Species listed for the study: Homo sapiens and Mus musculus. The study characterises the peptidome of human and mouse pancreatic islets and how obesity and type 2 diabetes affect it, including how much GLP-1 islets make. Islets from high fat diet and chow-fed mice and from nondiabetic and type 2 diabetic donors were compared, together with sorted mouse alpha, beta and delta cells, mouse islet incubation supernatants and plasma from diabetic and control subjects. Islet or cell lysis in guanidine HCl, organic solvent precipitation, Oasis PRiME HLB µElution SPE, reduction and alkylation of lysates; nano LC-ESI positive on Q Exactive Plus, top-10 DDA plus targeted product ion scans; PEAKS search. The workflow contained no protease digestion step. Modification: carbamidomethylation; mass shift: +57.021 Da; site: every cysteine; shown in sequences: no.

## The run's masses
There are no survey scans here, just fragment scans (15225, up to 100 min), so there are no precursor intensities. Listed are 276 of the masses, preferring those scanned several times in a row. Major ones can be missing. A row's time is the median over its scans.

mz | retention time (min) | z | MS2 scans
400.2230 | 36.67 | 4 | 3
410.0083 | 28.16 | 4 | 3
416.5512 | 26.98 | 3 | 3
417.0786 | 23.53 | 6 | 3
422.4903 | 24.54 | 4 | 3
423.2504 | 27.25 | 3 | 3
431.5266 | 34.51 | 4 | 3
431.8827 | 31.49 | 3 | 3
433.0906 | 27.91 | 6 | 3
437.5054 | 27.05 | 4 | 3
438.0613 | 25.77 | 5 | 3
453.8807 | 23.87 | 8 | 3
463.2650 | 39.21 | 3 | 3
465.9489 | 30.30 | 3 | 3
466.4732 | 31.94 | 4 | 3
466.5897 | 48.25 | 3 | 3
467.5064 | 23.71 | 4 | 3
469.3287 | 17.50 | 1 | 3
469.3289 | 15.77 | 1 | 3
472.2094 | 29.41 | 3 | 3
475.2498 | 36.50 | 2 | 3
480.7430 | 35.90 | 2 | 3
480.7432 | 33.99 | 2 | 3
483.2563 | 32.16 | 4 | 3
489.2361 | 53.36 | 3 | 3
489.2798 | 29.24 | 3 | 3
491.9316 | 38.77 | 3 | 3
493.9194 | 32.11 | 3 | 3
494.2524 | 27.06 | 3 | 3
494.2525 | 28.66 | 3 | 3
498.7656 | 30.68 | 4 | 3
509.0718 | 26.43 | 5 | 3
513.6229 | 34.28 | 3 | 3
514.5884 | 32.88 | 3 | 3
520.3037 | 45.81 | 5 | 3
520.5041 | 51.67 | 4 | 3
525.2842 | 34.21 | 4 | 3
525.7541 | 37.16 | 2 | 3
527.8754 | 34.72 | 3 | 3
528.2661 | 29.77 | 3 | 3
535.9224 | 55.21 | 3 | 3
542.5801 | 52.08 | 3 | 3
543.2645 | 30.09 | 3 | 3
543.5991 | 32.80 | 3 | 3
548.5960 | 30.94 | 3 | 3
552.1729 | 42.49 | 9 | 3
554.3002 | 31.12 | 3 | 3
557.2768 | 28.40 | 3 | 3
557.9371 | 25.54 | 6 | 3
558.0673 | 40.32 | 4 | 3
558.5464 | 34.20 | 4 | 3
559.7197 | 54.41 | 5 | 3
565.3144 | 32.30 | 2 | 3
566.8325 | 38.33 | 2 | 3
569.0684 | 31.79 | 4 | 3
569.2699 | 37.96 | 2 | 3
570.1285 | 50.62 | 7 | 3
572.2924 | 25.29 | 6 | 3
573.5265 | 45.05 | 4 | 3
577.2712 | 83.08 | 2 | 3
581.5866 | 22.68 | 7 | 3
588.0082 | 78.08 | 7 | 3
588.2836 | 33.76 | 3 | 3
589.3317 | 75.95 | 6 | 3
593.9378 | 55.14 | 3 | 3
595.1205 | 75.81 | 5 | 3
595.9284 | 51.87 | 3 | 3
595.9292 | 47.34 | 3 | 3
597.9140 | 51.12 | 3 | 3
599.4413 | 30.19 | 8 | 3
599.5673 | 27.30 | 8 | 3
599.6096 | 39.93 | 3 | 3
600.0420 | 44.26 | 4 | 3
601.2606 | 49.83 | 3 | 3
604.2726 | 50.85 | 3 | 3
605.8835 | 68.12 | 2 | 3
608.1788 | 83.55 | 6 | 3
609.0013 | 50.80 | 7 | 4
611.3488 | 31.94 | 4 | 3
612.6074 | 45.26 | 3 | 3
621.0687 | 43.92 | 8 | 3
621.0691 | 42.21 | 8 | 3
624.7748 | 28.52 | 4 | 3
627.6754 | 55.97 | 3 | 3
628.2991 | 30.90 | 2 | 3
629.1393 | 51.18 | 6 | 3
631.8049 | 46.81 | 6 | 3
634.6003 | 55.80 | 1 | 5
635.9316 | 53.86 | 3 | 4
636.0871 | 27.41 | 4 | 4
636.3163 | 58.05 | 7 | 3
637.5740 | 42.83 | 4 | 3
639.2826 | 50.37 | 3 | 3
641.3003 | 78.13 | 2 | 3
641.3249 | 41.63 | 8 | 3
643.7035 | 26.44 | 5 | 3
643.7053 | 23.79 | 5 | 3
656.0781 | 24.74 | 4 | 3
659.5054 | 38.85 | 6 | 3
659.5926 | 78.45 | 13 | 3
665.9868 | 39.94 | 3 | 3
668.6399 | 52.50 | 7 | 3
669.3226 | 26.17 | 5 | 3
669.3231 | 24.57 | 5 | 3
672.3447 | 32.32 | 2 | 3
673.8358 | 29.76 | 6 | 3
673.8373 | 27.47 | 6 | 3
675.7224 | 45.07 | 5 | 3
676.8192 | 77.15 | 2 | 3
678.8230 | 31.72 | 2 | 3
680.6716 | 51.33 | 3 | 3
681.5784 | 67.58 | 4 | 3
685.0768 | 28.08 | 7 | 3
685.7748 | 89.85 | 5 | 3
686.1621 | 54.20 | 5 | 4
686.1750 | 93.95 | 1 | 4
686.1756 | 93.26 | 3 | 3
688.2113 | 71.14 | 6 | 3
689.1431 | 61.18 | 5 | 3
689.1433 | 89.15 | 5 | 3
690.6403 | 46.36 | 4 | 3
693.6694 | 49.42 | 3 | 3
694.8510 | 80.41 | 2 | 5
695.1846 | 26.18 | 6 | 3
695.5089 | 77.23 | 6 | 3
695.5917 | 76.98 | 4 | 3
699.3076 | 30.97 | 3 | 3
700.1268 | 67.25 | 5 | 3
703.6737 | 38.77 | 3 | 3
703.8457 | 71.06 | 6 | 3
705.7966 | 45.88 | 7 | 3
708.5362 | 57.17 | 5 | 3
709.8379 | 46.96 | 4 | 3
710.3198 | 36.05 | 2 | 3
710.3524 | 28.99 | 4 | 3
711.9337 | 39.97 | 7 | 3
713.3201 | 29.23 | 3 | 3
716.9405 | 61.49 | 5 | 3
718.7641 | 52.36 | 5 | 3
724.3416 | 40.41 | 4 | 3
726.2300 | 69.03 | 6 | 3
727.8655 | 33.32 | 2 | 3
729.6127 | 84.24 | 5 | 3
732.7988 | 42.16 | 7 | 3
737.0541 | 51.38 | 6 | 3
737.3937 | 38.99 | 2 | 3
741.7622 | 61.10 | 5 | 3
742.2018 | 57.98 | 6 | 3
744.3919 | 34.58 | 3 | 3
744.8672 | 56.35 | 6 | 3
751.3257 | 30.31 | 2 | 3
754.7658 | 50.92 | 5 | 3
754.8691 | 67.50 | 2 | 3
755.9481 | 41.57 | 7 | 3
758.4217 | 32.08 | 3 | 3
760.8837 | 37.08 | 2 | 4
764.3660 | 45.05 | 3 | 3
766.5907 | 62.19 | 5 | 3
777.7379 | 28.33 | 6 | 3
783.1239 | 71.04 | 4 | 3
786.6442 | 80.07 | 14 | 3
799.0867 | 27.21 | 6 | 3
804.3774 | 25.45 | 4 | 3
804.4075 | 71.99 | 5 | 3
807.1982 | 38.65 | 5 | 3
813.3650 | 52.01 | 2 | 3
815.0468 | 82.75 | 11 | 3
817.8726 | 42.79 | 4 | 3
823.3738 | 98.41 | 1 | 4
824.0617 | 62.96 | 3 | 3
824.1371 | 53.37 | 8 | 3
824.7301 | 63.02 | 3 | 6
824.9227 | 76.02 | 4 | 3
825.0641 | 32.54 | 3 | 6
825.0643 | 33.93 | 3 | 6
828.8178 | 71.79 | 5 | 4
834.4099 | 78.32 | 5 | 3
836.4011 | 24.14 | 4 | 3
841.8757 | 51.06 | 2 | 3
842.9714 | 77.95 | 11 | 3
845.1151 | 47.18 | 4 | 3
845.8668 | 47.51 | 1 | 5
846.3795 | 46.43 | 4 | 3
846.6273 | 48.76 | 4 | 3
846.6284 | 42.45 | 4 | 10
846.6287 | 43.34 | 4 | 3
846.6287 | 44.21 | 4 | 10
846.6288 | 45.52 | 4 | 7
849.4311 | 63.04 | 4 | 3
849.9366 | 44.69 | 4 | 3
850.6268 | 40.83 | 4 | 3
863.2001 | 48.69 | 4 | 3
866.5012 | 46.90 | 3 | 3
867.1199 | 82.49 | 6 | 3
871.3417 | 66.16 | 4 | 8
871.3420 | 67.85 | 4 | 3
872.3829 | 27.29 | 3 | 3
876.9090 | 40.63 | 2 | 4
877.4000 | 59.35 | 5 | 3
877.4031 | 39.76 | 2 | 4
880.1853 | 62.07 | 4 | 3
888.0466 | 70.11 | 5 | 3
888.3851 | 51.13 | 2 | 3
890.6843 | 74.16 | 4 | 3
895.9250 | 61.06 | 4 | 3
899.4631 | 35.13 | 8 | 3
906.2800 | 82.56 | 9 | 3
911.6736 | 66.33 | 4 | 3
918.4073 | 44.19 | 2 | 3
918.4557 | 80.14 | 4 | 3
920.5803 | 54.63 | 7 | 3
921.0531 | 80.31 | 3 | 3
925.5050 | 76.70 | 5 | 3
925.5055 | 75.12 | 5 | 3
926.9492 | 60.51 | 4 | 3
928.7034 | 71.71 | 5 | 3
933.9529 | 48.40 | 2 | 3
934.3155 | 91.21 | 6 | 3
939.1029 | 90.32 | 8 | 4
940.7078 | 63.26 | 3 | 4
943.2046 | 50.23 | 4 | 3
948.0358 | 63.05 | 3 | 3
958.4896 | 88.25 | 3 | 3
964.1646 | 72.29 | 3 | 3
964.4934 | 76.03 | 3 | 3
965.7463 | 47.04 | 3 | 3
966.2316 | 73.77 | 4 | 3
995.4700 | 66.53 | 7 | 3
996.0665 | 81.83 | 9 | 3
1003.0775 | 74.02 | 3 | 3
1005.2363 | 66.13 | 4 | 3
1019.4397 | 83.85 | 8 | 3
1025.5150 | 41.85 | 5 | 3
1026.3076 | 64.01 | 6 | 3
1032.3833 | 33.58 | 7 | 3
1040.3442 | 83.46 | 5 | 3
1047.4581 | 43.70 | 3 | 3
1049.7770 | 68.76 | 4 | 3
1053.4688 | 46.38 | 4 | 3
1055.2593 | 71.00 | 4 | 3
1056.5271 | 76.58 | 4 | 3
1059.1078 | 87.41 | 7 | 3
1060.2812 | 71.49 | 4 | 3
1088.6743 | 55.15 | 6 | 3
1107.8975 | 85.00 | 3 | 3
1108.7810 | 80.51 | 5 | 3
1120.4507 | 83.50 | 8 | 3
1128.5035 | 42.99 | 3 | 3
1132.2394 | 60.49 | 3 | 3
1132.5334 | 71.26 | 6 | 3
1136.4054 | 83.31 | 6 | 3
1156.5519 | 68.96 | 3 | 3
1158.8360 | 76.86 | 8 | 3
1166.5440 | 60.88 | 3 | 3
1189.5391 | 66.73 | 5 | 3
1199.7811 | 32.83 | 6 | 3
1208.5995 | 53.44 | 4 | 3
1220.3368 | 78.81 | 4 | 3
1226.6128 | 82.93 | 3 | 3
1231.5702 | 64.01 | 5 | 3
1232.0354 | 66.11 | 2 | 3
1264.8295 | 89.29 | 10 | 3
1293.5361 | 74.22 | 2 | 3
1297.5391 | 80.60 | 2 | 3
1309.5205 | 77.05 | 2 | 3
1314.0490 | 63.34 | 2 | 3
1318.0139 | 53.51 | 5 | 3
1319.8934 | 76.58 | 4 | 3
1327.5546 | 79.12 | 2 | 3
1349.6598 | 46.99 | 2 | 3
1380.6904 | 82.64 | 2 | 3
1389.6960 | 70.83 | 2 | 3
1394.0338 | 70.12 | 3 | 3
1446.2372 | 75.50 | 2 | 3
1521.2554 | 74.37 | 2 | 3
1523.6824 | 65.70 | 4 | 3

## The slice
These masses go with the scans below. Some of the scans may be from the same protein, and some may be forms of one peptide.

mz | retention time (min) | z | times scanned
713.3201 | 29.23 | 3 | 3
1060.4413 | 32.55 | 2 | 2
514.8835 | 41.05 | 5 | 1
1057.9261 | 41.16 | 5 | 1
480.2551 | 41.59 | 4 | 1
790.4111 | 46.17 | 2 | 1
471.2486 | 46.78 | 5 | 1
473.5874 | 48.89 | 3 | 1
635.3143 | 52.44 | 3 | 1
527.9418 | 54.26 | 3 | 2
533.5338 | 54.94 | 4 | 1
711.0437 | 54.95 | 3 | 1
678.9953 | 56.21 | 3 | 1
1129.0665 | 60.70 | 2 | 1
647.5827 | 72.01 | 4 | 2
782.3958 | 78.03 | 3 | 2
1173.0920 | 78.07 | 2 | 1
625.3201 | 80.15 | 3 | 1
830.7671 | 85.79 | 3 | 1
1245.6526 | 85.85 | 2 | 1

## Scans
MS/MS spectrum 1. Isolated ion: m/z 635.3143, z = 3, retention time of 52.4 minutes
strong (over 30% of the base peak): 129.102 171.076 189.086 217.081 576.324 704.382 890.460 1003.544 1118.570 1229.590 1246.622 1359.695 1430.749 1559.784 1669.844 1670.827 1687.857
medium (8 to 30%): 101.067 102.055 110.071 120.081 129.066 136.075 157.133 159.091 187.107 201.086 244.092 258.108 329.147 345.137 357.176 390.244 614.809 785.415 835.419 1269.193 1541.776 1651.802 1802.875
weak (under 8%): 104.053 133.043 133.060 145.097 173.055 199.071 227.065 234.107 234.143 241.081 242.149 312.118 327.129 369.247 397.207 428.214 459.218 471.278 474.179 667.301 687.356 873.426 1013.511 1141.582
Ions assigned: 102.06 -> Imm-E; 159.09 -> Imm-W; 189.09 -> a_2; 199.07 -> b_2-18; 201.09 -> int. EA; 217.08 -> b_2; 234.14 -> y_2; 242.15 -> int. IQ; 244.09 -> int. DQ; 258.11 -> int. QE; 327.13 -> b_3-18; 329.15 -> int. QEA; 345.14 -> b_3; 357.18 -> int. IQD; 390.24 -> y_3; 428.21 -> int. AIQD; 471.28 -> int. WRK; 474.18 -> b_4; 576.32 -> y_4; 614.81 -> y_9-18^2+; 687.36 -> y_5-17; 704.38 -> y_5; 835.42 -> y_13-18^2+; 873.43 -> y_6-17; 890.46 -> y_6; 1003.54 -> y_7; 1118.57 -> y_8; 1246.62 -> y_9; 1430.75 -> y_11; 1541.78 -> y_12-18; 1559.78 -> y_12; 1669.84 -> y_13-18; 1670.83 -> y_13-17; 1687.86 -> y_13; 1802.88 -> y_14
Candidate peptides:
#1 TDQEAIQDLWQWRKS (prob. 0.99)

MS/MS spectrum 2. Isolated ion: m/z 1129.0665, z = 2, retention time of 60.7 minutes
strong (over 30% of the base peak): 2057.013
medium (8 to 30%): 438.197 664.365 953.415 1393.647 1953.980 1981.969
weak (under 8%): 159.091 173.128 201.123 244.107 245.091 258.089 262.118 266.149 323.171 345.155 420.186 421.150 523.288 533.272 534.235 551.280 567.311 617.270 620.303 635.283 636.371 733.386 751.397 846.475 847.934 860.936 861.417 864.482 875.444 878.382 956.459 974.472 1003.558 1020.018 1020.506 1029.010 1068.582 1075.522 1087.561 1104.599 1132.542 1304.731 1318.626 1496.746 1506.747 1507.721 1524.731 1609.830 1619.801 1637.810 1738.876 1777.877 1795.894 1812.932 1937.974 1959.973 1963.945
Ions assigned: 159.09 -> Imm-W; 173.13 -> a_2; 201.12 -> b_2; 244.11 -> y_2-18; 258.09 -> int. PC; 262.12 -> y_2; 266.15 -> int. PPA; 323.17 -> int. PPAG; 345.16 -> int. TGW; 420.19 -> y_4; 421.15 -> int. PCY; 438.20 -> int. PPAGD; 523.29 -> b_6; 533.27 -> y_5; 534.24 -> int. PCYI; 551.28 -> int. PPAGDI; 567.31 -> int. PAGDIL; 620.30 -> b_7-18; 635.28 -> int. PCYIT; 733.39 -> b_8-18; 751.40 -> b_8; 846.48 -> b_9-18; 864.48 -> b_9; 953.42 -> y_8; 1020.02 -> y_19-18^2+; 1020.51 -> y_19-17^2+; 1029.01 -> y_19^2+; 1304.73 -> b_13; 1393.65 -> y_12; 1506.75 -> y_13; 1959.97 -> y_18; 2057.01 -> y_19
Candidate peptides:
#1 SLPPAGDILPNKTPCYITGWG (prob. 0.99)

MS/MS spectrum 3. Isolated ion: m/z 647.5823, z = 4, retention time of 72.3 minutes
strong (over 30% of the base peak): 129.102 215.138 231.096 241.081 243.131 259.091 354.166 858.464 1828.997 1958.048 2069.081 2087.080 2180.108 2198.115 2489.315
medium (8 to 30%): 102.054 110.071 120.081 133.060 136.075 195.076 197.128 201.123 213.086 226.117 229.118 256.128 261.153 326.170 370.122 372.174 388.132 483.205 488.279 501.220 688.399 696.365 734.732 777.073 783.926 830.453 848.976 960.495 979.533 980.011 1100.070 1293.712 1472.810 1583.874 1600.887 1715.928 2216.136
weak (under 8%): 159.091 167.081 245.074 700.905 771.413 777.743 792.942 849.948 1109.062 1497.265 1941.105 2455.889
Ions assigned: 102.05 -> a_1; 133.06 -> y_1; 201.12 -> int. SL; 215.14 -> int. EL-28; 229.12 -> int. LD; 231.10 -> a_2; 241.08 -> b_2-18; 243.13 -> int. EL; 245.07 -> int. DE; 259.09 -> b_2; 261.15 -> y_2; 354.17 -> b_3-18; 370.12 -> int. EEE-18; 372.17 -> b_3; 388.13 -> int. EEE; 483.21 -> b_4-18; 488.28 -> y_4; 501.22 -> b_4; 688.40 -> y_6; 696.37 -> y_18^3+; 700.91 -> y_12^2+; 777.07 -> y_20^3+; 849.95 -> y_15-17^2+; 858.46 -> y_15^2+; 979.53 -> y_17^2+; 1100.07 -> y_19-17^2+; 1583.87 -> y_14-17; 1600.89 -> y_14; 1715.93 -> y_15; 1829.00 -> y_16; 1958.05 -> y_17; 2069.08 -> y_18-18; 2087.08 -> y_18; 2198.12 -> y_19-18; 2216.14 -> y_19
Candidate peptides:
#1 EELEEELDEAVERSLKSILNKN (prob. 0.99)

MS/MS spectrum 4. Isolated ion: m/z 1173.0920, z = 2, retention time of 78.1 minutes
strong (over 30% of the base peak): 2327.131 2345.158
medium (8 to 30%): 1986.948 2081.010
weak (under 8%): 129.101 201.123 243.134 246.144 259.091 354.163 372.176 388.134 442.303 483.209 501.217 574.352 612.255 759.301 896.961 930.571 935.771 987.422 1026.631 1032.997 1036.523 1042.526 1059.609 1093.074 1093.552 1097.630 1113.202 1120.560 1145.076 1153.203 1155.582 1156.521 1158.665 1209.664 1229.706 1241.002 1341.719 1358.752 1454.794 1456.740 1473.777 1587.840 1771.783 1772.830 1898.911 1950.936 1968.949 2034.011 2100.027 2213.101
Against scan 3, the neutral mass is about 242.13 Da lighter. Recurring here: scan 3's b_2, b_3 and b_4. Moved by the same mass: scan 3's y_4 to 246.14 (y_2 here), y_14 to 1358.75 (y_12 here), y_15 to 1473.78 (y_13 here).
Ions assigned: 246.14 -> y_2; 259.09 -> b_2; 354.16 -> b_3-18; 372.18 -> b_3; 388.13 -> int. EEE; 442.30 -> int. LKSI; 483.21 -> b_4-18; 501.22 -> b_4; 574.35 -> y_5; 612.26 -> b_5-18; 759.30 -> b_6; 930.57 -> y_8; 987.42 -> b_8; 1059.61 -> y_9; 1158.67 -> y_10; 1229.71 -> y_11; 1341.72 -> y_12-17; 1358.75 -> y_12; 1456.74 -> y_13-17; 1473.78 -> y_13; 1771.78 -> b_15; 1968.95 -> b_17-18; 1986.95 -> b_17; 2100.03 -> b_18; 2213.10 -> b_19; 2345.16 -> p
Candidate peptides:
#1 EELEEELDEAVERSLKSILN (prob. 0.99)

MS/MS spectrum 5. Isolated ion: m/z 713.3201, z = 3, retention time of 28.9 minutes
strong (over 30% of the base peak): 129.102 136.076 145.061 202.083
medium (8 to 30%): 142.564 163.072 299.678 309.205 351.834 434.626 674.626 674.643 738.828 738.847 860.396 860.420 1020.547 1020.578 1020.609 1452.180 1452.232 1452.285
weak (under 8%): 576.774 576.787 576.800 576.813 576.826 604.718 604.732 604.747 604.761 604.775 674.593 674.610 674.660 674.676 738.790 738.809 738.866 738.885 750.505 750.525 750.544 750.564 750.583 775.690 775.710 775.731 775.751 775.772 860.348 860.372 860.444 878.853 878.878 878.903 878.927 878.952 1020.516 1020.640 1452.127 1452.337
Ions assigned: nothing assigned
Candidate peptides: not identified

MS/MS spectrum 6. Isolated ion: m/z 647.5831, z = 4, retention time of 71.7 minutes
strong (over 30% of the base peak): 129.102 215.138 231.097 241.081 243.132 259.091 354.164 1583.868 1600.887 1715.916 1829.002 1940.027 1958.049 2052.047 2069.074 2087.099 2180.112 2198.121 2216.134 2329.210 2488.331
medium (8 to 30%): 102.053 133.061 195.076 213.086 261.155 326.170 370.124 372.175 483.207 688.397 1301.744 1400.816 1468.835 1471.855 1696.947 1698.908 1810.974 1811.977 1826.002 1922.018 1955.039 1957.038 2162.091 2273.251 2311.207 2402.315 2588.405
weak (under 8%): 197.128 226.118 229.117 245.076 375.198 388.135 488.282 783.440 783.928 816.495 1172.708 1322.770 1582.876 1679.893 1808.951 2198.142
Same precursor as scan 3. Shared peaks include that scan's y_4, y_6, y_14, y_15, y_16, y_17, y_18 and y_19.
Ions assigned: 133.06 -> y_1; 215.14 -> int. EL-28; 229.12 -> int. LD; 231.10 -> a_2; 241.08 -> b_2-18; 243.13 -> int. EL; 245.08 -> int. DE; 259.09 -> b_2; 261.16 -> y_2; 354.16 -> b_3-18; 370.12 -> int. EEE-18; 372.18 -> b_3; 375.20 -> y_3; 388.14 -> int. EEE; 483.21 -> b_4-18; 488.28 -> y_4; 688.40 -> y_6; 816.50 -> y_7; 1172.71 -> y_10; 1301.74 -> y_11; 1400.82 -> y_12; 1471.86 -> y_13; 1582.88 -> y_14-18; 1583.87 -> y_14-17; 1600.89 -> y_14; 1698.91 -> y_15-17; 1715.92 -> y_15; 1811.98 -> y_16-17; 1829.00 -> y_16; 1940.03 -> y_17-18; 1958.05 -> y_17; 2069.07 -> y_18-18; 2087.10 -> y_18; 2198.12 -> y_19-18; 2216.13 -> y_19; 2311.21 -> y_20-18; 2329.21 -> y_20
Candidate peptides:
#1 EELEEELDEAVERSLKSILNKN (prob. 0.99)

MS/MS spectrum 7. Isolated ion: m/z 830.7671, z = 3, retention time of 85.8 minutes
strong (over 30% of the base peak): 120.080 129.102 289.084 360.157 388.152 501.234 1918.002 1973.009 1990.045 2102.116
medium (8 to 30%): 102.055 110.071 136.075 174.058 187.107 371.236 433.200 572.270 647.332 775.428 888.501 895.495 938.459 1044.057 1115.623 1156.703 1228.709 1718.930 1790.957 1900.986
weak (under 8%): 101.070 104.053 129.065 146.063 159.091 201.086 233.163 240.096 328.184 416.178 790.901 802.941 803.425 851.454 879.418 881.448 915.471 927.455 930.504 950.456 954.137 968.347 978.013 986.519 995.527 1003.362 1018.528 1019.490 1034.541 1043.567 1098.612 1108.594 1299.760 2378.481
Ions assigned: 102.06 -> Imm-E; 104.05 -> Imm-M; 120.08 -> Imm-F; 146.06 -> a_1; 174.06 -> b_1; 201.09 -> int. AE; 289.08 -> b_2; 328.18 -> int. DVL; 360.16 -> a_3; 388.15 -> b_3; 416.18 -> y_4-17; 433.20 -> y_4; 501.23 -> b_4; 572.27 -> b_5; 647.33 -> y_6; 775.43 -> y_7; 802.94 -> y_15^2+; 851.45 -> y_16-17^2+; 888.50 -> y_8; 895.50 -> y_17^2+; 986.52 -> y_19-18^2+; 995.53 -> y_19^2+; 1043.57 -> y_20-17^2+; 1098.61 -> y_10-17; 1115.62 -> y_10; 1228.71 -> y_11; 1299.76 -> y_12; 1718.93 -> y_16; 1900.99 -> y_18-18; 1973.01 -> y_19-17; 1990.05 -> y_19
Candidate peptides:
#1 [+42.0106]-MDVLAEANGTFALNLLKTLGKDN (prob. 0.99)

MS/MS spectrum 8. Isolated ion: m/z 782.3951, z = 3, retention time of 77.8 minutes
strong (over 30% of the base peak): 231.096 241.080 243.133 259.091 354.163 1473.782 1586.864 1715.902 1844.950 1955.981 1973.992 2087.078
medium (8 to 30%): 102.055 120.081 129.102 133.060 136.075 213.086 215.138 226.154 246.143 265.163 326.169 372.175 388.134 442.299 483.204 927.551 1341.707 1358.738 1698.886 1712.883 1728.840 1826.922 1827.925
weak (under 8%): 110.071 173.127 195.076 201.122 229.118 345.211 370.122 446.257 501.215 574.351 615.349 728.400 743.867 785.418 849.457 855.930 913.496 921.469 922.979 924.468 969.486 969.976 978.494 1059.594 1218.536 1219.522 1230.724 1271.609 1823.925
The same neutral mass as scan 4, in a different charge state and at about the same time. The peaks in common include that scan's b_2, b_3, b_4, y_2, y_5 and y_13.
Ions assigned: 102.06 -> a_1; 133.06 -> y_1; 173.13 -> int. SL-28; 201.12 -> int. SL; 215.14 -> int. EL-28; 229.12 -> y_2-17; 231.10 -> a_2; 241.08 -> b_2-18; 243.13 -> int. EL; 246.14 -> y_2; 259.09 -> b_2; 354.16 -> b_3-18; 370.12 -> int. EEE-18; 372.18 -> b_3; 388.13 -> int. EEE; 442.30 -> int. LKSI; 446.26 -> y_4; 483.20 -> b_4-18; 501.22 -> b_4; 574.35 -> y_5; 785.42 -> y_14-17^2+; 849.46 -> y_15-18^2+; 922.98 -> y_16^2+; 978.49 -> y_17-18^2+; 1473.78 -> y_13; 1586.86 -> y_14; 1698.89 -> y_15-17; 1715.90 -> y_15; 1826.92 -> y_16-18; 1827.93 -> y_16-17; 1844.95 -> y_16; 1955.98 -> y_17-18; 1973.99 -> y_17; 2087.08 -> y_18
Candidate peptides:
#1 EELEEELDEAVERSLKSILN (prob. 0.99)

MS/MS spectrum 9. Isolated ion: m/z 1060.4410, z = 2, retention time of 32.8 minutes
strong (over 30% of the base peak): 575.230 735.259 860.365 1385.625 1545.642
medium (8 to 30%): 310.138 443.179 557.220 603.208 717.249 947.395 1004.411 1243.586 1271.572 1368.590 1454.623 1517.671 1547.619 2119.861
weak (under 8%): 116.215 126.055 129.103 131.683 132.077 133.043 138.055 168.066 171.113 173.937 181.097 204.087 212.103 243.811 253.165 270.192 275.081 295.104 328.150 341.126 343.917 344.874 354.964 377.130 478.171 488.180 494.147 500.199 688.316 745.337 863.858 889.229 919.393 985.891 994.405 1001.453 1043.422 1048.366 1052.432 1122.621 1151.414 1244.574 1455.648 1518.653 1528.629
Ions assigned: 133.04 -> Imm-C(cam); 212.10 -> int. GGP; 253.17 -> b_2-17; 270.19 -> b_2; 275.08 -> int. CN; 310.14 -> int. PTE-18; 328.15 -> int. PTE; 377.13 -> y_4; 443.18 -> int. PTED; 478.17 -> y_5; 488.18 -> int. CPTE; 500.20 -> int. PTEDG; 557.22 -> y_6-18; 575.23 -> y_6; 688.32 -> b_6; 717.25 -> y_7-18; 735.26 -> y_7; 745.34 -> b_7; 860.37 -> b_8; 863.86 -> b_17-17^2+; 947.40 -> b_9; 985.89 -> b_19-17^2+; 994.41 -> b_19^2+; 1004.41 -> b_10; 1043.42 -> b_11-18; 1243.59 -> a_13; 1271.57 -> b_13; 1368.59 -> b_14-17; 1385.63 -> b_14; 1528.63 -> b_15-17; 1545.64 -> b_15; 2119.86 -> p
Candidate peptides:
#1 IRSGCNGDSGGPLNCPTEDGG (prob. 0.99)

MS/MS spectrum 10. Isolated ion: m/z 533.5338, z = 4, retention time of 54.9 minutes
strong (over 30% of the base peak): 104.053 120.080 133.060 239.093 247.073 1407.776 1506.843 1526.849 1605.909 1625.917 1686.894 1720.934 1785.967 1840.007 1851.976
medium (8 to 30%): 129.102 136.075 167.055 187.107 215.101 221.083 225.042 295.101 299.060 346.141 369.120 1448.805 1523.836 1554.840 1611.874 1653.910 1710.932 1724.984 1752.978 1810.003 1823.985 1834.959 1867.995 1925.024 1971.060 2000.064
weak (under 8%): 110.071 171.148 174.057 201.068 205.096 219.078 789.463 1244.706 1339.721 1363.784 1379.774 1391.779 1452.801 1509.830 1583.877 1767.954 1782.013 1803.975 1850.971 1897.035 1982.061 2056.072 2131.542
Ions assigned: 104.05 -> Imm-M; 120.08 -> Imm-F; 133.06 -> y_2; 136.08 -> Imm-Y; 187.11 -> int. DV-28; 205.10 -> int. GF; 215.10 -> int. DV; 219.08 -> a_2; 247.07 -> b_2; 346.14 -> b_3; 1339.72 -> y_12; 1452.80 -> y_13; 1523.84 -> y_14; 1686.89 -> y_15; 1767.95 -> y_16-18; 1785.97 -> y_16; 1823.99 -> a_16; 1834.96 -> b_16-17; 1851.98 -> b_16; 1868.00 -> y_17-17; 2000.06 -> y_18; 2056.07 -> b_18
Candidate peptides:
#1 MDVVYALKRQGRTLYGFGG (prob. 0.99)

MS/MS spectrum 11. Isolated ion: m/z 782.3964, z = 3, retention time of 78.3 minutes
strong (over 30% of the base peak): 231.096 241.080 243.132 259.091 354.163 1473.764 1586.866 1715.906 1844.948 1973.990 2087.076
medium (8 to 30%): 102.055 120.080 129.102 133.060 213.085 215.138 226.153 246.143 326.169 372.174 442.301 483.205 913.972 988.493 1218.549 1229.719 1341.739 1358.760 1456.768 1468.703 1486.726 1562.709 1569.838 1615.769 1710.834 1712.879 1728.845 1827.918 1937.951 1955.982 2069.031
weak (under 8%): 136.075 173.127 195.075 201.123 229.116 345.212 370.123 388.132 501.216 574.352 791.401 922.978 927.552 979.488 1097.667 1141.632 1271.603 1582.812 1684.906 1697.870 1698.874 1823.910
Same neutral mass as scan 4, in a different charge state and at about the same time. Shared peaks include that scan's b_2, b_3, b_4, y_2, y_5, y_11 and y_12.
Ions assigned: 102.06 -> a_1; 133.06 -> y_1; 173.13 -> int. SL-28; 201.12 -> int. SL; 215.14 -> int. EL-28; 229.12 -> y_2-17; 231.10 -> a_2; 241.08 -> b_2-18; 243.13 -> int. EL; 246.14 -> y_2; 259.09 -> b_2; 354.16 -> b_3-18; 370.12 -> int. EEE-18; 372.17 -> b_3; 388.13 -> int. EEE; 442.30 -> int. LKSI; 483.21 -> b_4-18; 501.22 -> b_4; 574.35 -> y_5; 913.97 -> y_16-18^2+; 922.98 -> y_16^2+; 1229.72 -> y_11; 1341.74 -> y_12-17; 1358.76 -> y_12; 1456.77 -> y_13-17; 1569.84 -> y_14-17; 1586.87 -> y_14; 1698.87 -> y_15-17; 1715.91 -> y_15; 1827.92 -> y_16-17; 1844.95 -> y_16; 1955.98 -> y_17-18; 1973.99 -> y_17; 2087.08 -> y_18
Candidate peptides:
#1 EELEEELDEAVERSLKSILN (prob. 0.99)

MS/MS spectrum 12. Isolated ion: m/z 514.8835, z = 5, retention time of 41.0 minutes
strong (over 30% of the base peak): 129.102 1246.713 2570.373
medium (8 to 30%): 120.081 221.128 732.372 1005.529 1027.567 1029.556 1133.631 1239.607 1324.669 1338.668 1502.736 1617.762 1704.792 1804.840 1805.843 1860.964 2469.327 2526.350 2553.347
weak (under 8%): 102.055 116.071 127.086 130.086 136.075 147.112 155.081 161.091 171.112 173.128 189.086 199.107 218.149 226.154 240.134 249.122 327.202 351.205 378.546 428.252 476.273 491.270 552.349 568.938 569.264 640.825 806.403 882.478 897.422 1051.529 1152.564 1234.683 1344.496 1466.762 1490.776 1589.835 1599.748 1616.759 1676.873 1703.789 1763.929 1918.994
Ions assigned: 102.06 -> Imm-E; 129.10 -> y_1-18; 130.09 -> y_1-17; 147.11 -> y_1; 171.11 -> a_2; 199.11 -> b_2; 327.20 -> b_3; 378.55 -> y_10^3+; 428.25 -> b_4; 476.27 -> y_4; 491.27 -> b_10^2+; 552.35 -> int. PKTPK; 806.40 -> y_7; 1005.53 -> y_9; 1133.63 -> y_10; 1246.71 -> y_11; 1324.67 -> b_13; 1490.78 -> y_13; 1589.84 -> y_14; 1676.87 -> y_15; 1763.93 -> y_16; 1860.96 -> y_17; 2469.33 -> y_23; 2570.37 -> p
Candidate peptides:
#1 TPKTPKGPSSVEDIKAKMQASIEK (prob. 0.99)

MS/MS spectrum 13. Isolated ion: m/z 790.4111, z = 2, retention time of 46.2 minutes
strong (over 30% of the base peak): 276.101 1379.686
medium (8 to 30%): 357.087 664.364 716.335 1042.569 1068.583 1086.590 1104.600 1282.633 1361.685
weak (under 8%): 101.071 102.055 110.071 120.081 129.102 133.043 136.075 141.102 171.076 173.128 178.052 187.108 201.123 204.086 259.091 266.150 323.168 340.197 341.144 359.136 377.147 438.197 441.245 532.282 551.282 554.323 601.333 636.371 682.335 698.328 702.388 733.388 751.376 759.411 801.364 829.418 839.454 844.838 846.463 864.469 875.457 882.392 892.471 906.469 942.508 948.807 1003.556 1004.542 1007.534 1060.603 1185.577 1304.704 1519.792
Compared with scan 2, this peptide measures about 677.31 Da lighter. The peaks in common include scan 2's b_2, b_9 and b_13. Moved by the same mass: that scan's y_8 to 276.10 (y_2 here), y_12 to 716.34 (y_6 here), y_13 to 829.42 (y_7 here), y_19 to 1379.69 (y_13 here).
Ions assigned: 133.04 -> Imm-C(cam); 173.13 -> a_2; 201.12 -> b_2; 266.15 -> int. PPA; 276.10 -> y_2; 323.17 -> int. PPAG; 340.20 -> int. PNK; 341.14 -> int. PAGD; 359.14 -> y_3-18; 377.15 -> y_3; 438.20 -> int. PPAGD; 441.25 -> int. PNKT; 551.28 -> int. PPAGDI; 698.33 -> y_6-18; 716.34 -> y_6; 733.39 -> b_8-18; 829.42 -> y_7; 846.46 -> b_9-18; 864.47 -> b_9; 942.51 -> y_8; 1185.58 -> y_11; 1282.63 -> y_12; 1304.70 -> b_13; 1361.69 -> y_13-18; 1379.69 -> y_13
Candidate peptides:
#1 SLPPAGDILPNKTPC (prob. 0.99)

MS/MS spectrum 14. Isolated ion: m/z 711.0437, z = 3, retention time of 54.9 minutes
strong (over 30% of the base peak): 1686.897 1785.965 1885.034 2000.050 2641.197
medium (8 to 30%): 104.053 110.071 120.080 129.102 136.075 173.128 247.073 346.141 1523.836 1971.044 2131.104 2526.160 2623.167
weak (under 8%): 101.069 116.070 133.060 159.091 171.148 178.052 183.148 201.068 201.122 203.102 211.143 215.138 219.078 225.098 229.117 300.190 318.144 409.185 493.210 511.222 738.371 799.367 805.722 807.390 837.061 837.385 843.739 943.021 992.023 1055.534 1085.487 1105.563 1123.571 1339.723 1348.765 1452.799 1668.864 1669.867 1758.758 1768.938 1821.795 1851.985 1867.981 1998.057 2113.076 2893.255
The same neutral mass as scan 10, in a different charge state and at about the same time. Recurring here: that scan's b_16, y_2, y_12, y_13, y_14, y_15, y_16 and y_18.
Ions assigned: 101.07 -> Imm-Q; 104.05 -> Imm-M; 120.08 -> Imm-F; 133.06 -> y_2; 136.08 -> Imm-Y; 215.14 -> int. TL; 219.08 -> a_2; 247.07 -> b_2; 318.14 -> a_3; 346.14 -> b_3; 943.02 -> y_17^2+; 992.02 -> y_18-17^2+; 1339.72 -> y_12; 1452.80 -> y_13; 1523.84 -> y_14; 1669.87 -> y_15-17; 1686.90 -> y_15; 1768.94 -> y_16-17; 1785.97 -> y_16; 1851.99 -> b_16; 1885.03 -> y_17; 2000.05 -> y_18; 2131.10 -> p
Candidate peptides:
#1 MDVVYALKRQGRTLYGFGG (prob. 0.99)

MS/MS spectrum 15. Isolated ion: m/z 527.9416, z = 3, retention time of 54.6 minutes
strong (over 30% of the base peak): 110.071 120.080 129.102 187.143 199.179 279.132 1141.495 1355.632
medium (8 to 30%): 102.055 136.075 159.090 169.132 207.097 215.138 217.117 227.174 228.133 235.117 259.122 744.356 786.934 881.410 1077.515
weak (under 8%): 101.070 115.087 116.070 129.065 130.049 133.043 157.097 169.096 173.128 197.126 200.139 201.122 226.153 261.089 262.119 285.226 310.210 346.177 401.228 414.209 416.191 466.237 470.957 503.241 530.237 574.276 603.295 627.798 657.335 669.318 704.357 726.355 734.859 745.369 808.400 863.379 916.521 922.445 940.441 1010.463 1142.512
Ions assigned: 102.06 -> Imm-E; 110.07 -> Imm-H; 136.08 -> Imm-Y; 187.14 -> int. LT-28; 197.13 -> int. LT-18; 199.18 -> a_2; 200.14 -> int. LN-28; 215.14 -> int. LT; 227.17 -> b_2; 228.13 -> int. LN; 235.12 -> int. HP; 261.09 -> int. ME; 279.13 -> y_2; 310.21 -> b_3-18; 346.18 -> int. TIM; 416.19 -> y_3; 466.24 -> int. HTLN; 530.24 -> y_4; 627.80 -> y_10^2+; 669.32 -> y_11-18^2+; 726.36 -> y_6-18; 734.86 -> y_12^2+; 744.36 -> y_6; 881.41 -> y_7; 1010.46 -> y_8; 1141.50 -> y_9; 1355.63 -> y_11
Candidate peptides:
#1 LLTIMEHTLNHPY (prob. 0.99)

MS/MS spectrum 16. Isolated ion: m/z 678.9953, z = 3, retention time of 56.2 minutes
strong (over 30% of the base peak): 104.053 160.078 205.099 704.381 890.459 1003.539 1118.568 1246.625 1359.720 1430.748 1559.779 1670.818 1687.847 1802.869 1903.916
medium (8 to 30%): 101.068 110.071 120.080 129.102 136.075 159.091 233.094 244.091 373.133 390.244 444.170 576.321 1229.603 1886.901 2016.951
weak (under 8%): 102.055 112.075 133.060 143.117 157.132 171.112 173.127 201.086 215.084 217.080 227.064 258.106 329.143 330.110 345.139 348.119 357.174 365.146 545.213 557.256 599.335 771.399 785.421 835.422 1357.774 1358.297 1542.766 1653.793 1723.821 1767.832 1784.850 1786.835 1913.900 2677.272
Against scan 1, the neutral mass is about 131.04 Da heavier. Shared peaks include scan 1's y_6, y_7, y_8, y_9, y_11, y_12, y_13 and y_14. Moved by the same mass: scan 1's b_2 to 348.12 (b_3 here).
Ions assigned: 102.06 -> Imm-E; 104.05 -> Imm-M; 159.09 -> Imm-W; 201.09 -> int. EA; 205.10 -> a_2; 215.08 -> b_2-18; 217.08 -> int. TD; 233.09 -> b_2; 244.09 -> int. DQ; 258.11 -> int. QE; 329.14 -> int. QEA; 330.11 -> b_3-18; 345.14 -> int. TDQ; 348.12 -> b_3; 357.17 -> int. IQD; 373.13 -> int. DQE; 390.24 -> y_3; 444.17 -> int. DQEA; 576.32 -> y_4; 599.34 -> int. QWRK; 704.38 -> y_5; 771.40 -> y_12-18^2+; 835.42 -> y_13-18^2+; 890.46 -> y_6; 1003.54 -> y_7; 1118.57 -> y_8; 1229.60 -> y_9-17; 1246.63 -> y_9; 1359.72 -> y_10; 1430.75 -> y_11; 1542.77 -> y_12-17; 1559.78 -> y_12; 1670.82 -> y_13-17; 1687.85 -> y_13; 1784.85 -> y_14-18; 1802.87 -> y_14; 1886.90 -> y_15-17; 1903.92 -> y_15
Candidate peptides:
#1 MTDQEAIQDLWQWRKS (prob. 0.99)

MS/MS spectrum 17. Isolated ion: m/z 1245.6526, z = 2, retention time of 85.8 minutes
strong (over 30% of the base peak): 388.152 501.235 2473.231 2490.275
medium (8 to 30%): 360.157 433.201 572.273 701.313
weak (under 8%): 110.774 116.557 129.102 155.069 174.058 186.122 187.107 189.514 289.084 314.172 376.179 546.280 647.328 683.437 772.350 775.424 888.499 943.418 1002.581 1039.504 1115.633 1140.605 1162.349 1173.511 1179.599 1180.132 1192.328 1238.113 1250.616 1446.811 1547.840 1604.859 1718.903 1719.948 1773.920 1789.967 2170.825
Same neutral mass as scan 7, at another charge and at about the same time. Recurring here: that scan's b_3, b_4, b_5, y_4, y_6, y_7, y_8 and y_10.
Ions assigned: 174.06 -> b_1; 186.12 -> int. GK; 289.08 -> b_2; 360.16 -> a_3; 376.18 -> y_3; 388.15 -> b_3; 433.20 -> y_4; 501.24 -> b_4; 546.28 -> y_5; 572.27 -> b_5; 647.33 -> y_6; 701.31 -> b_6; 772.35 -> b_7; 775.42 -> y_7; 888.50 -> y_8; 943.42 -> b_9; 1115.63 -> y_10; 1173.51 -> b_11-18; 1179.60 -> b_22^2+; 1446.81 -> y_13; 1789.97 -> y_17; 2490.28 -> p
Candidate peptides:
#1 [+42.0106]-MDVLAEANGTFALNLLKTLGKDN (prob. 0.99)

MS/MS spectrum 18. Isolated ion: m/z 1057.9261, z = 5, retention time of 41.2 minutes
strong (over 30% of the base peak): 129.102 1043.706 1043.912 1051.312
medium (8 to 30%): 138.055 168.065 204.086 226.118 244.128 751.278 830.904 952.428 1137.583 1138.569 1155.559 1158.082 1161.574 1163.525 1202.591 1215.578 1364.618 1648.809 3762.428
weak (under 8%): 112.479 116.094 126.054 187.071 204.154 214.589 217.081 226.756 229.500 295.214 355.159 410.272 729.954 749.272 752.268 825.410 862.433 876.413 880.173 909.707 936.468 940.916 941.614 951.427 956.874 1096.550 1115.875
Ions assigned: nothing assigned
Candidate peptides: no peptide assigned

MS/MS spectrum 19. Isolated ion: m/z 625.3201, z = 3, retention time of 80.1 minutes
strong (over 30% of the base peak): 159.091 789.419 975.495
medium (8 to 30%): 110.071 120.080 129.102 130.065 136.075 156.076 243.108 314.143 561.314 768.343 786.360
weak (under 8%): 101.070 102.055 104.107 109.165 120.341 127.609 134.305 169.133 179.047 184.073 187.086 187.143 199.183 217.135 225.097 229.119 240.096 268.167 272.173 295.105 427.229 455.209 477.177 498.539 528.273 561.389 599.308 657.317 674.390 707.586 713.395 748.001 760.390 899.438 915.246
Ions assigned: 102.06 -> Imm-E; 110.07 -> Imm-H; 120.08 -> b_2-17^2+; 156.08 -> y_1; 159.09 -> Imm-W; 225.10 -> y_2-18; 229.12 -> int. ID; 243.11 -> y_2; 314.14 -> y_3; 427.23 -> y_4; 528.27 -> y_5; 561.31 -> b_5; 657.32 -> y_6; 674.39 -> b_6; 768.34 -> y_7-18; 786.36 -> y_7; 789.42 -> b_7; 899.44 -> y_8; 975.50 -> b_8
Candidate peptides:
#1 RVSAFIDWIEETIASH (prob. 0.99)

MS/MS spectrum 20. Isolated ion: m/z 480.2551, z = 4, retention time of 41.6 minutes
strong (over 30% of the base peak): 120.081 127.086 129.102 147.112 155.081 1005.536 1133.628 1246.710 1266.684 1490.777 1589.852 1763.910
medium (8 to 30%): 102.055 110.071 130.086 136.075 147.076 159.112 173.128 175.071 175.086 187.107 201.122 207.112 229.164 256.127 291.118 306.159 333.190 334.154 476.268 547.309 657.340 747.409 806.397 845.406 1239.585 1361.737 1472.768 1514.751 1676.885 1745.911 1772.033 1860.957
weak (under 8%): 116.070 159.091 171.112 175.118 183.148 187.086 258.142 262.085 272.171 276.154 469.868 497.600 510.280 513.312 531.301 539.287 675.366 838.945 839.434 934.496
Compared with scan 12, the neutral mass is about 652.39 Da lighter. The peaks in common include that scan's y_9, y_10, y_11, y_13, y_14, y_15, y_16 and y_17.
Ions assigned: 102.06 -> Imm-E; 127.09 -> a_2; 129.10 -> y_1-18; 130.09 -> y_1-17; 147.08 -> int. SS-28; 147.11 -> y_1; 155.08 -> b_2; 159.11 -> int. SV-28; 173.13 -> int. SI-28; 175.07 -> int. SS; 187.11 -> int. SV; 201.12 -> int. SI; 258.14 -> y_2-18; 276.15 -> y_2; 476.27 -> y_4; 497.60 -> y_13^3+; 547.31 -> y_5; 675.37 -> y_6; 806.40 -> y_7; 838.95 -> y_15^2+; 934.50 -> y_8; 1005.54 -> y_9; 1133.63 -> y_10; 1246.71 -> y_11; 1361.74 -> y_12; 1472.77 -> y_13-18; 1490.78 -> y_13; 1589.85 -> y_14; 1676.89 -> y_15; 1745.91 -> y_16-18; 1763.91 -> y_16; 1860.96 -> y_17
Candidate peptides:
#1 GPSSVEDIKAKMQASIEK (prob. 0.99)

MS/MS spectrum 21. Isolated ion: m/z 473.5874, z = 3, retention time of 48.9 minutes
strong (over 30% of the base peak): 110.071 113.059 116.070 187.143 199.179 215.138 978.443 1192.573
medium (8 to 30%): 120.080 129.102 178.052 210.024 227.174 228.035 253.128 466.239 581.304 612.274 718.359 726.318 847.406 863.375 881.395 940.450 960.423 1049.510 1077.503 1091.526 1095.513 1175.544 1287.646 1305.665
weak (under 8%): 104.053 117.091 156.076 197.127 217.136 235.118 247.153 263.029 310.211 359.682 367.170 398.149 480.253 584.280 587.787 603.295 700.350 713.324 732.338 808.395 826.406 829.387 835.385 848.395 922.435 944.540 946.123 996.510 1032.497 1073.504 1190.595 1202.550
Against scan 15, this peptide measures about 163.06 Da lighter. The peaks in common include scan 15's b_2. Shifted by that mass: that scan's y_2 to 116.07 (y_1 here), y_3 to 253.13 (y_2 here), y_4 to 367.17 (y_3 here), y_6 to 581.30 (y_5 here), y_7 to 718.36 (y_6 here).
Ions assigned: 104.05 -> Imm-M; 110.07 -> Imm-H; 116.07 -> y_1; 187.14 -> int. LT-28; 197.13 -> int. LT-18; 199.18 -> a_2; 215.14 -> int. LT; 227.17 -> b_2; 235.12 -> y_2-18; 253.13 -> y_2; 310.21 -> b_3-18; 359.68 -> y_6^2+; 367.17 -> y_3; 398.15 -> int. MEH; 466.24 -> int. HTLN; 480.25 -> y_4; 581.30 -> y_5; 587.79 -> y_10-18^2+; 700.35 -> y_6-18; 718.36 -> y_6; 829.39 -> y_7-18; 847.41 -> y_7; 960.42 -> y_8-18; 978.44 -> y_8; 1073.50 -> y_9-18; 1091.53 -> y_9; 1175.54 -> y_10-17; 1192.57 -> y_10; 1287.65 -> y_11-18; 1305.67 -> y_11
Candidate peptides:
#1 LLTIMEHTLNHP (prob. 0.99)

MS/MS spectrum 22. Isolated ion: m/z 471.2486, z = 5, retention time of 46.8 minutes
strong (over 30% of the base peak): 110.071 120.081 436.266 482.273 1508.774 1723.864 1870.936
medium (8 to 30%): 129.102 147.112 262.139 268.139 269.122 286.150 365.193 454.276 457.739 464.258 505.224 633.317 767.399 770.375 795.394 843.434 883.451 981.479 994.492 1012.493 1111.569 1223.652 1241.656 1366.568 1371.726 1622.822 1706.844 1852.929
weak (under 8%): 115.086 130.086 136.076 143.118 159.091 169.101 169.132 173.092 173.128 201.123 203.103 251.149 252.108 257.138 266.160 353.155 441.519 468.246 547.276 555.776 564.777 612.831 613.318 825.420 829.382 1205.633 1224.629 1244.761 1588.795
Ions assigned: 110.07 -> Imm-H; 120.08 -> Imm-F; 129.10 -> y_1-18; 130.09 -> y_1-17; 147.11 -> y_1; 251.15 -> int. LH; 252.11 -> int. NH; 262.14 -> y_2; 266.16 -> int. HK; 268.14 -> b_2-18; 269.12 -> b_2-17; 286.15 -> b_2; 353.16 -> int. TNH; 365.19 -> b_3-18; 436.27 -> int. LHKG; 454.28 -> a_4; 464.26 -> b_4-18; 482.27 -> b_4; 505.22 -> y_5; 547.28 -> y_10-18^2+; 555.78 -> b_9-18^2+; 564.78 -> b_9^2+; 612.83 -> y_11^2+; 633.32 -> y_6; 770.38 -> y_7; 883.45 -> y_8; 981.48 -> b_8; 994.49 -> y_9-18; 1012.49 -> y_9; 1111.57 -> y_10; 1224.63 -> b_10-17; 1241.66 -> b_10; 1371.73 -> y_12; 1508.77 -> y_13; 1622.82 -> y_14; 1706.84 -> y_15-17; 1723.86 -> y_15; 1852.93 -> y_16-18; 1870.94 -> y_16
Candidate peptides:
#1 ERPVFTNHFLVELHKGGEDK (prob. 0.99)

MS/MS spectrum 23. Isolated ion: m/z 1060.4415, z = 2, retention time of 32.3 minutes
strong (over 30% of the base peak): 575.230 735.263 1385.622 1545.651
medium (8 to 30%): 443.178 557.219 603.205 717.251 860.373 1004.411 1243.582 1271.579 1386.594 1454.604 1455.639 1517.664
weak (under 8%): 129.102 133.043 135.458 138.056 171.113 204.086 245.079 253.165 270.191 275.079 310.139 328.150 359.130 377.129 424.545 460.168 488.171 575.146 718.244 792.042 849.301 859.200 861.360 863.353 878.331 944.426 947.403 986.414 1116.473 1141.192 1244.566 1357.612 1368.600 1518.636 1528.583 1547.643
Same precursor as scan 9. The peaks in common include scan 9's b_9, b_10, b_13, b_14, b_15, y_4, y_6 and y_7.
Ions assigned: 133.04 -> Imm-C(cam); 245.08 -> int. ED; 253.17 -> b_2-17; 270.19 -> b_2; 275.08 -> int. CN; 310.14 -> int. PTE-18; 328.15 -> int. PTE; 377.13 -> y_4; 443.18 -> int. PTED; 460.17 -> y_5-18; 557.22 -> y_6-18; 575.23 -> y_6; 717.25 -> y_7-18; 735.26 -> y_7; 849.30 -> y_8; 860.37 -> b_8; 947.40 -> b_9; 986.41 -> b_10-18; 1004.41 -> b_10; 1116.47 -> y_11; 1243.58 -> a_13; 1271.58 -> b_13; 1368.60 -> b_14-17; 1385.62 -> b_14; 1517.66 -> a_15; 1528.58 -> y_16-18; 1545.65 -> b_15
Candidate peptides:
#1 IRSGCNGDSGGPLNCPTEDGG (prob. 0.90)

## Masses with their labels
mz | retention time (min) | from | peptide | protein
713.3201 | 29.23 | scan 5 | unassigned | -
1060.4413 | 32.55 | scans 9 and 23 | IRSGCNGDSGGPLNCPTEDGG | CELA3A (or a close relative)
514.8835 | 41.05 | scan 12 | TPKTPKGPSSVEDIKAKMQASIEK | NPM1
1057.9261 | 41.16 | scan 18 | unassigned | -
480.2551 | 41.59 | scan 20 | GPSSVEDIKAKMQASIEK | NPM1
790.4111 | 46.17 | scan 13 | SLPPAGDILPNKTPC | CELA3A
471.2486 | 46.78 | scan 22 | ERPVFTNHFLVELHKGGEDK | PCSK2
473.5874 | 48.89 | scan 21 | LLTIMEHTLNHP | CPA1
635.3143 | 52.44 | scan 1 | TDQEAIQDLWQWRKS | NPM1
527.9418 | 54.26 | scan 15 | LLTIMEHTLNHPY | CPA1
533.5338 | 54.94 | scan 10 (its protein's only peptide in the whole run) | MDVVYALKRQGRTLYGFGG | H4C1 (rests on one peptide)
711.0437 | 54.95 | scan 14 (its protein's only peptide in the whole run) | MDVVYALKRQGRTLYGFGG | H4C1 (rests on one peptide)
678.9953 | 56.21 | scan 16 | MTDQEAIQDLWQWRKS | NPM1
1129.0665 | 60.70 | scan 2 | SLPPAGDILPNKTPCYITGWG | CELA3A
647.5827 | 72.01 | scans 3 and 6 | EELEEELDEAVERSLKSILNKN | PCSK2
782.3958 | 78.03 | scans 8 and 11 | EELEEELDEAVERSLKSILN | PCSK2
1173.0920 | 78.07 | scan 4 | EELEEELDEAVERSLKSILN | PCSK2
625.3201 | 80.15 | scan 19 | RVSAFIDWIEETIASH | CELA3A (or a close relative)
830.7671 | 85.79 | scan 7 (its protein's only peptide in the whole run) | [+42.0106]-MDVLAEANGTFALNLLKTLGKDN | SERPINB6 (rests on one peptide)
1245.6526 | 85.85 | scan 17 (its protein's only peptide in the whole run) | [+42.0106]-MDVLAEANGTFALNLLKTLGKDN | SERPINB6 (rests on one peptide)

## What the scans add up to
- Scans 1, 12, 16 and 20: 4 peptides of Nucleophosmin (NPM1, P06748, Homo sapiens). These scans cover residues 234-257 and 278-293 of its 294 residues.
- Scans 2, 9, 13, 19 and 23: 4 peptides of Chymotrypsin-like elastase family member 3A (CELA3A, P09093, Homo sapiens). These scans cover residues 143-163, 209-229 and 255-270 of its 270 residues. 2 of the peptides could also come from a close relative.
- Scans 3, 4, 6, 8, 11 and 22: 3 peptides of Neuroendocrine convertase 2 (PCSK2, P16519, Homo sapiens). These scans cover residues 26-45 and 617-638 of its 638 residues.
- Scans 15 and 21: 2 peptides of Carboxypeptidase A1 (CPA1, P15085, Homo sapiens). These scans cover residues 407-419 of its 419 residues.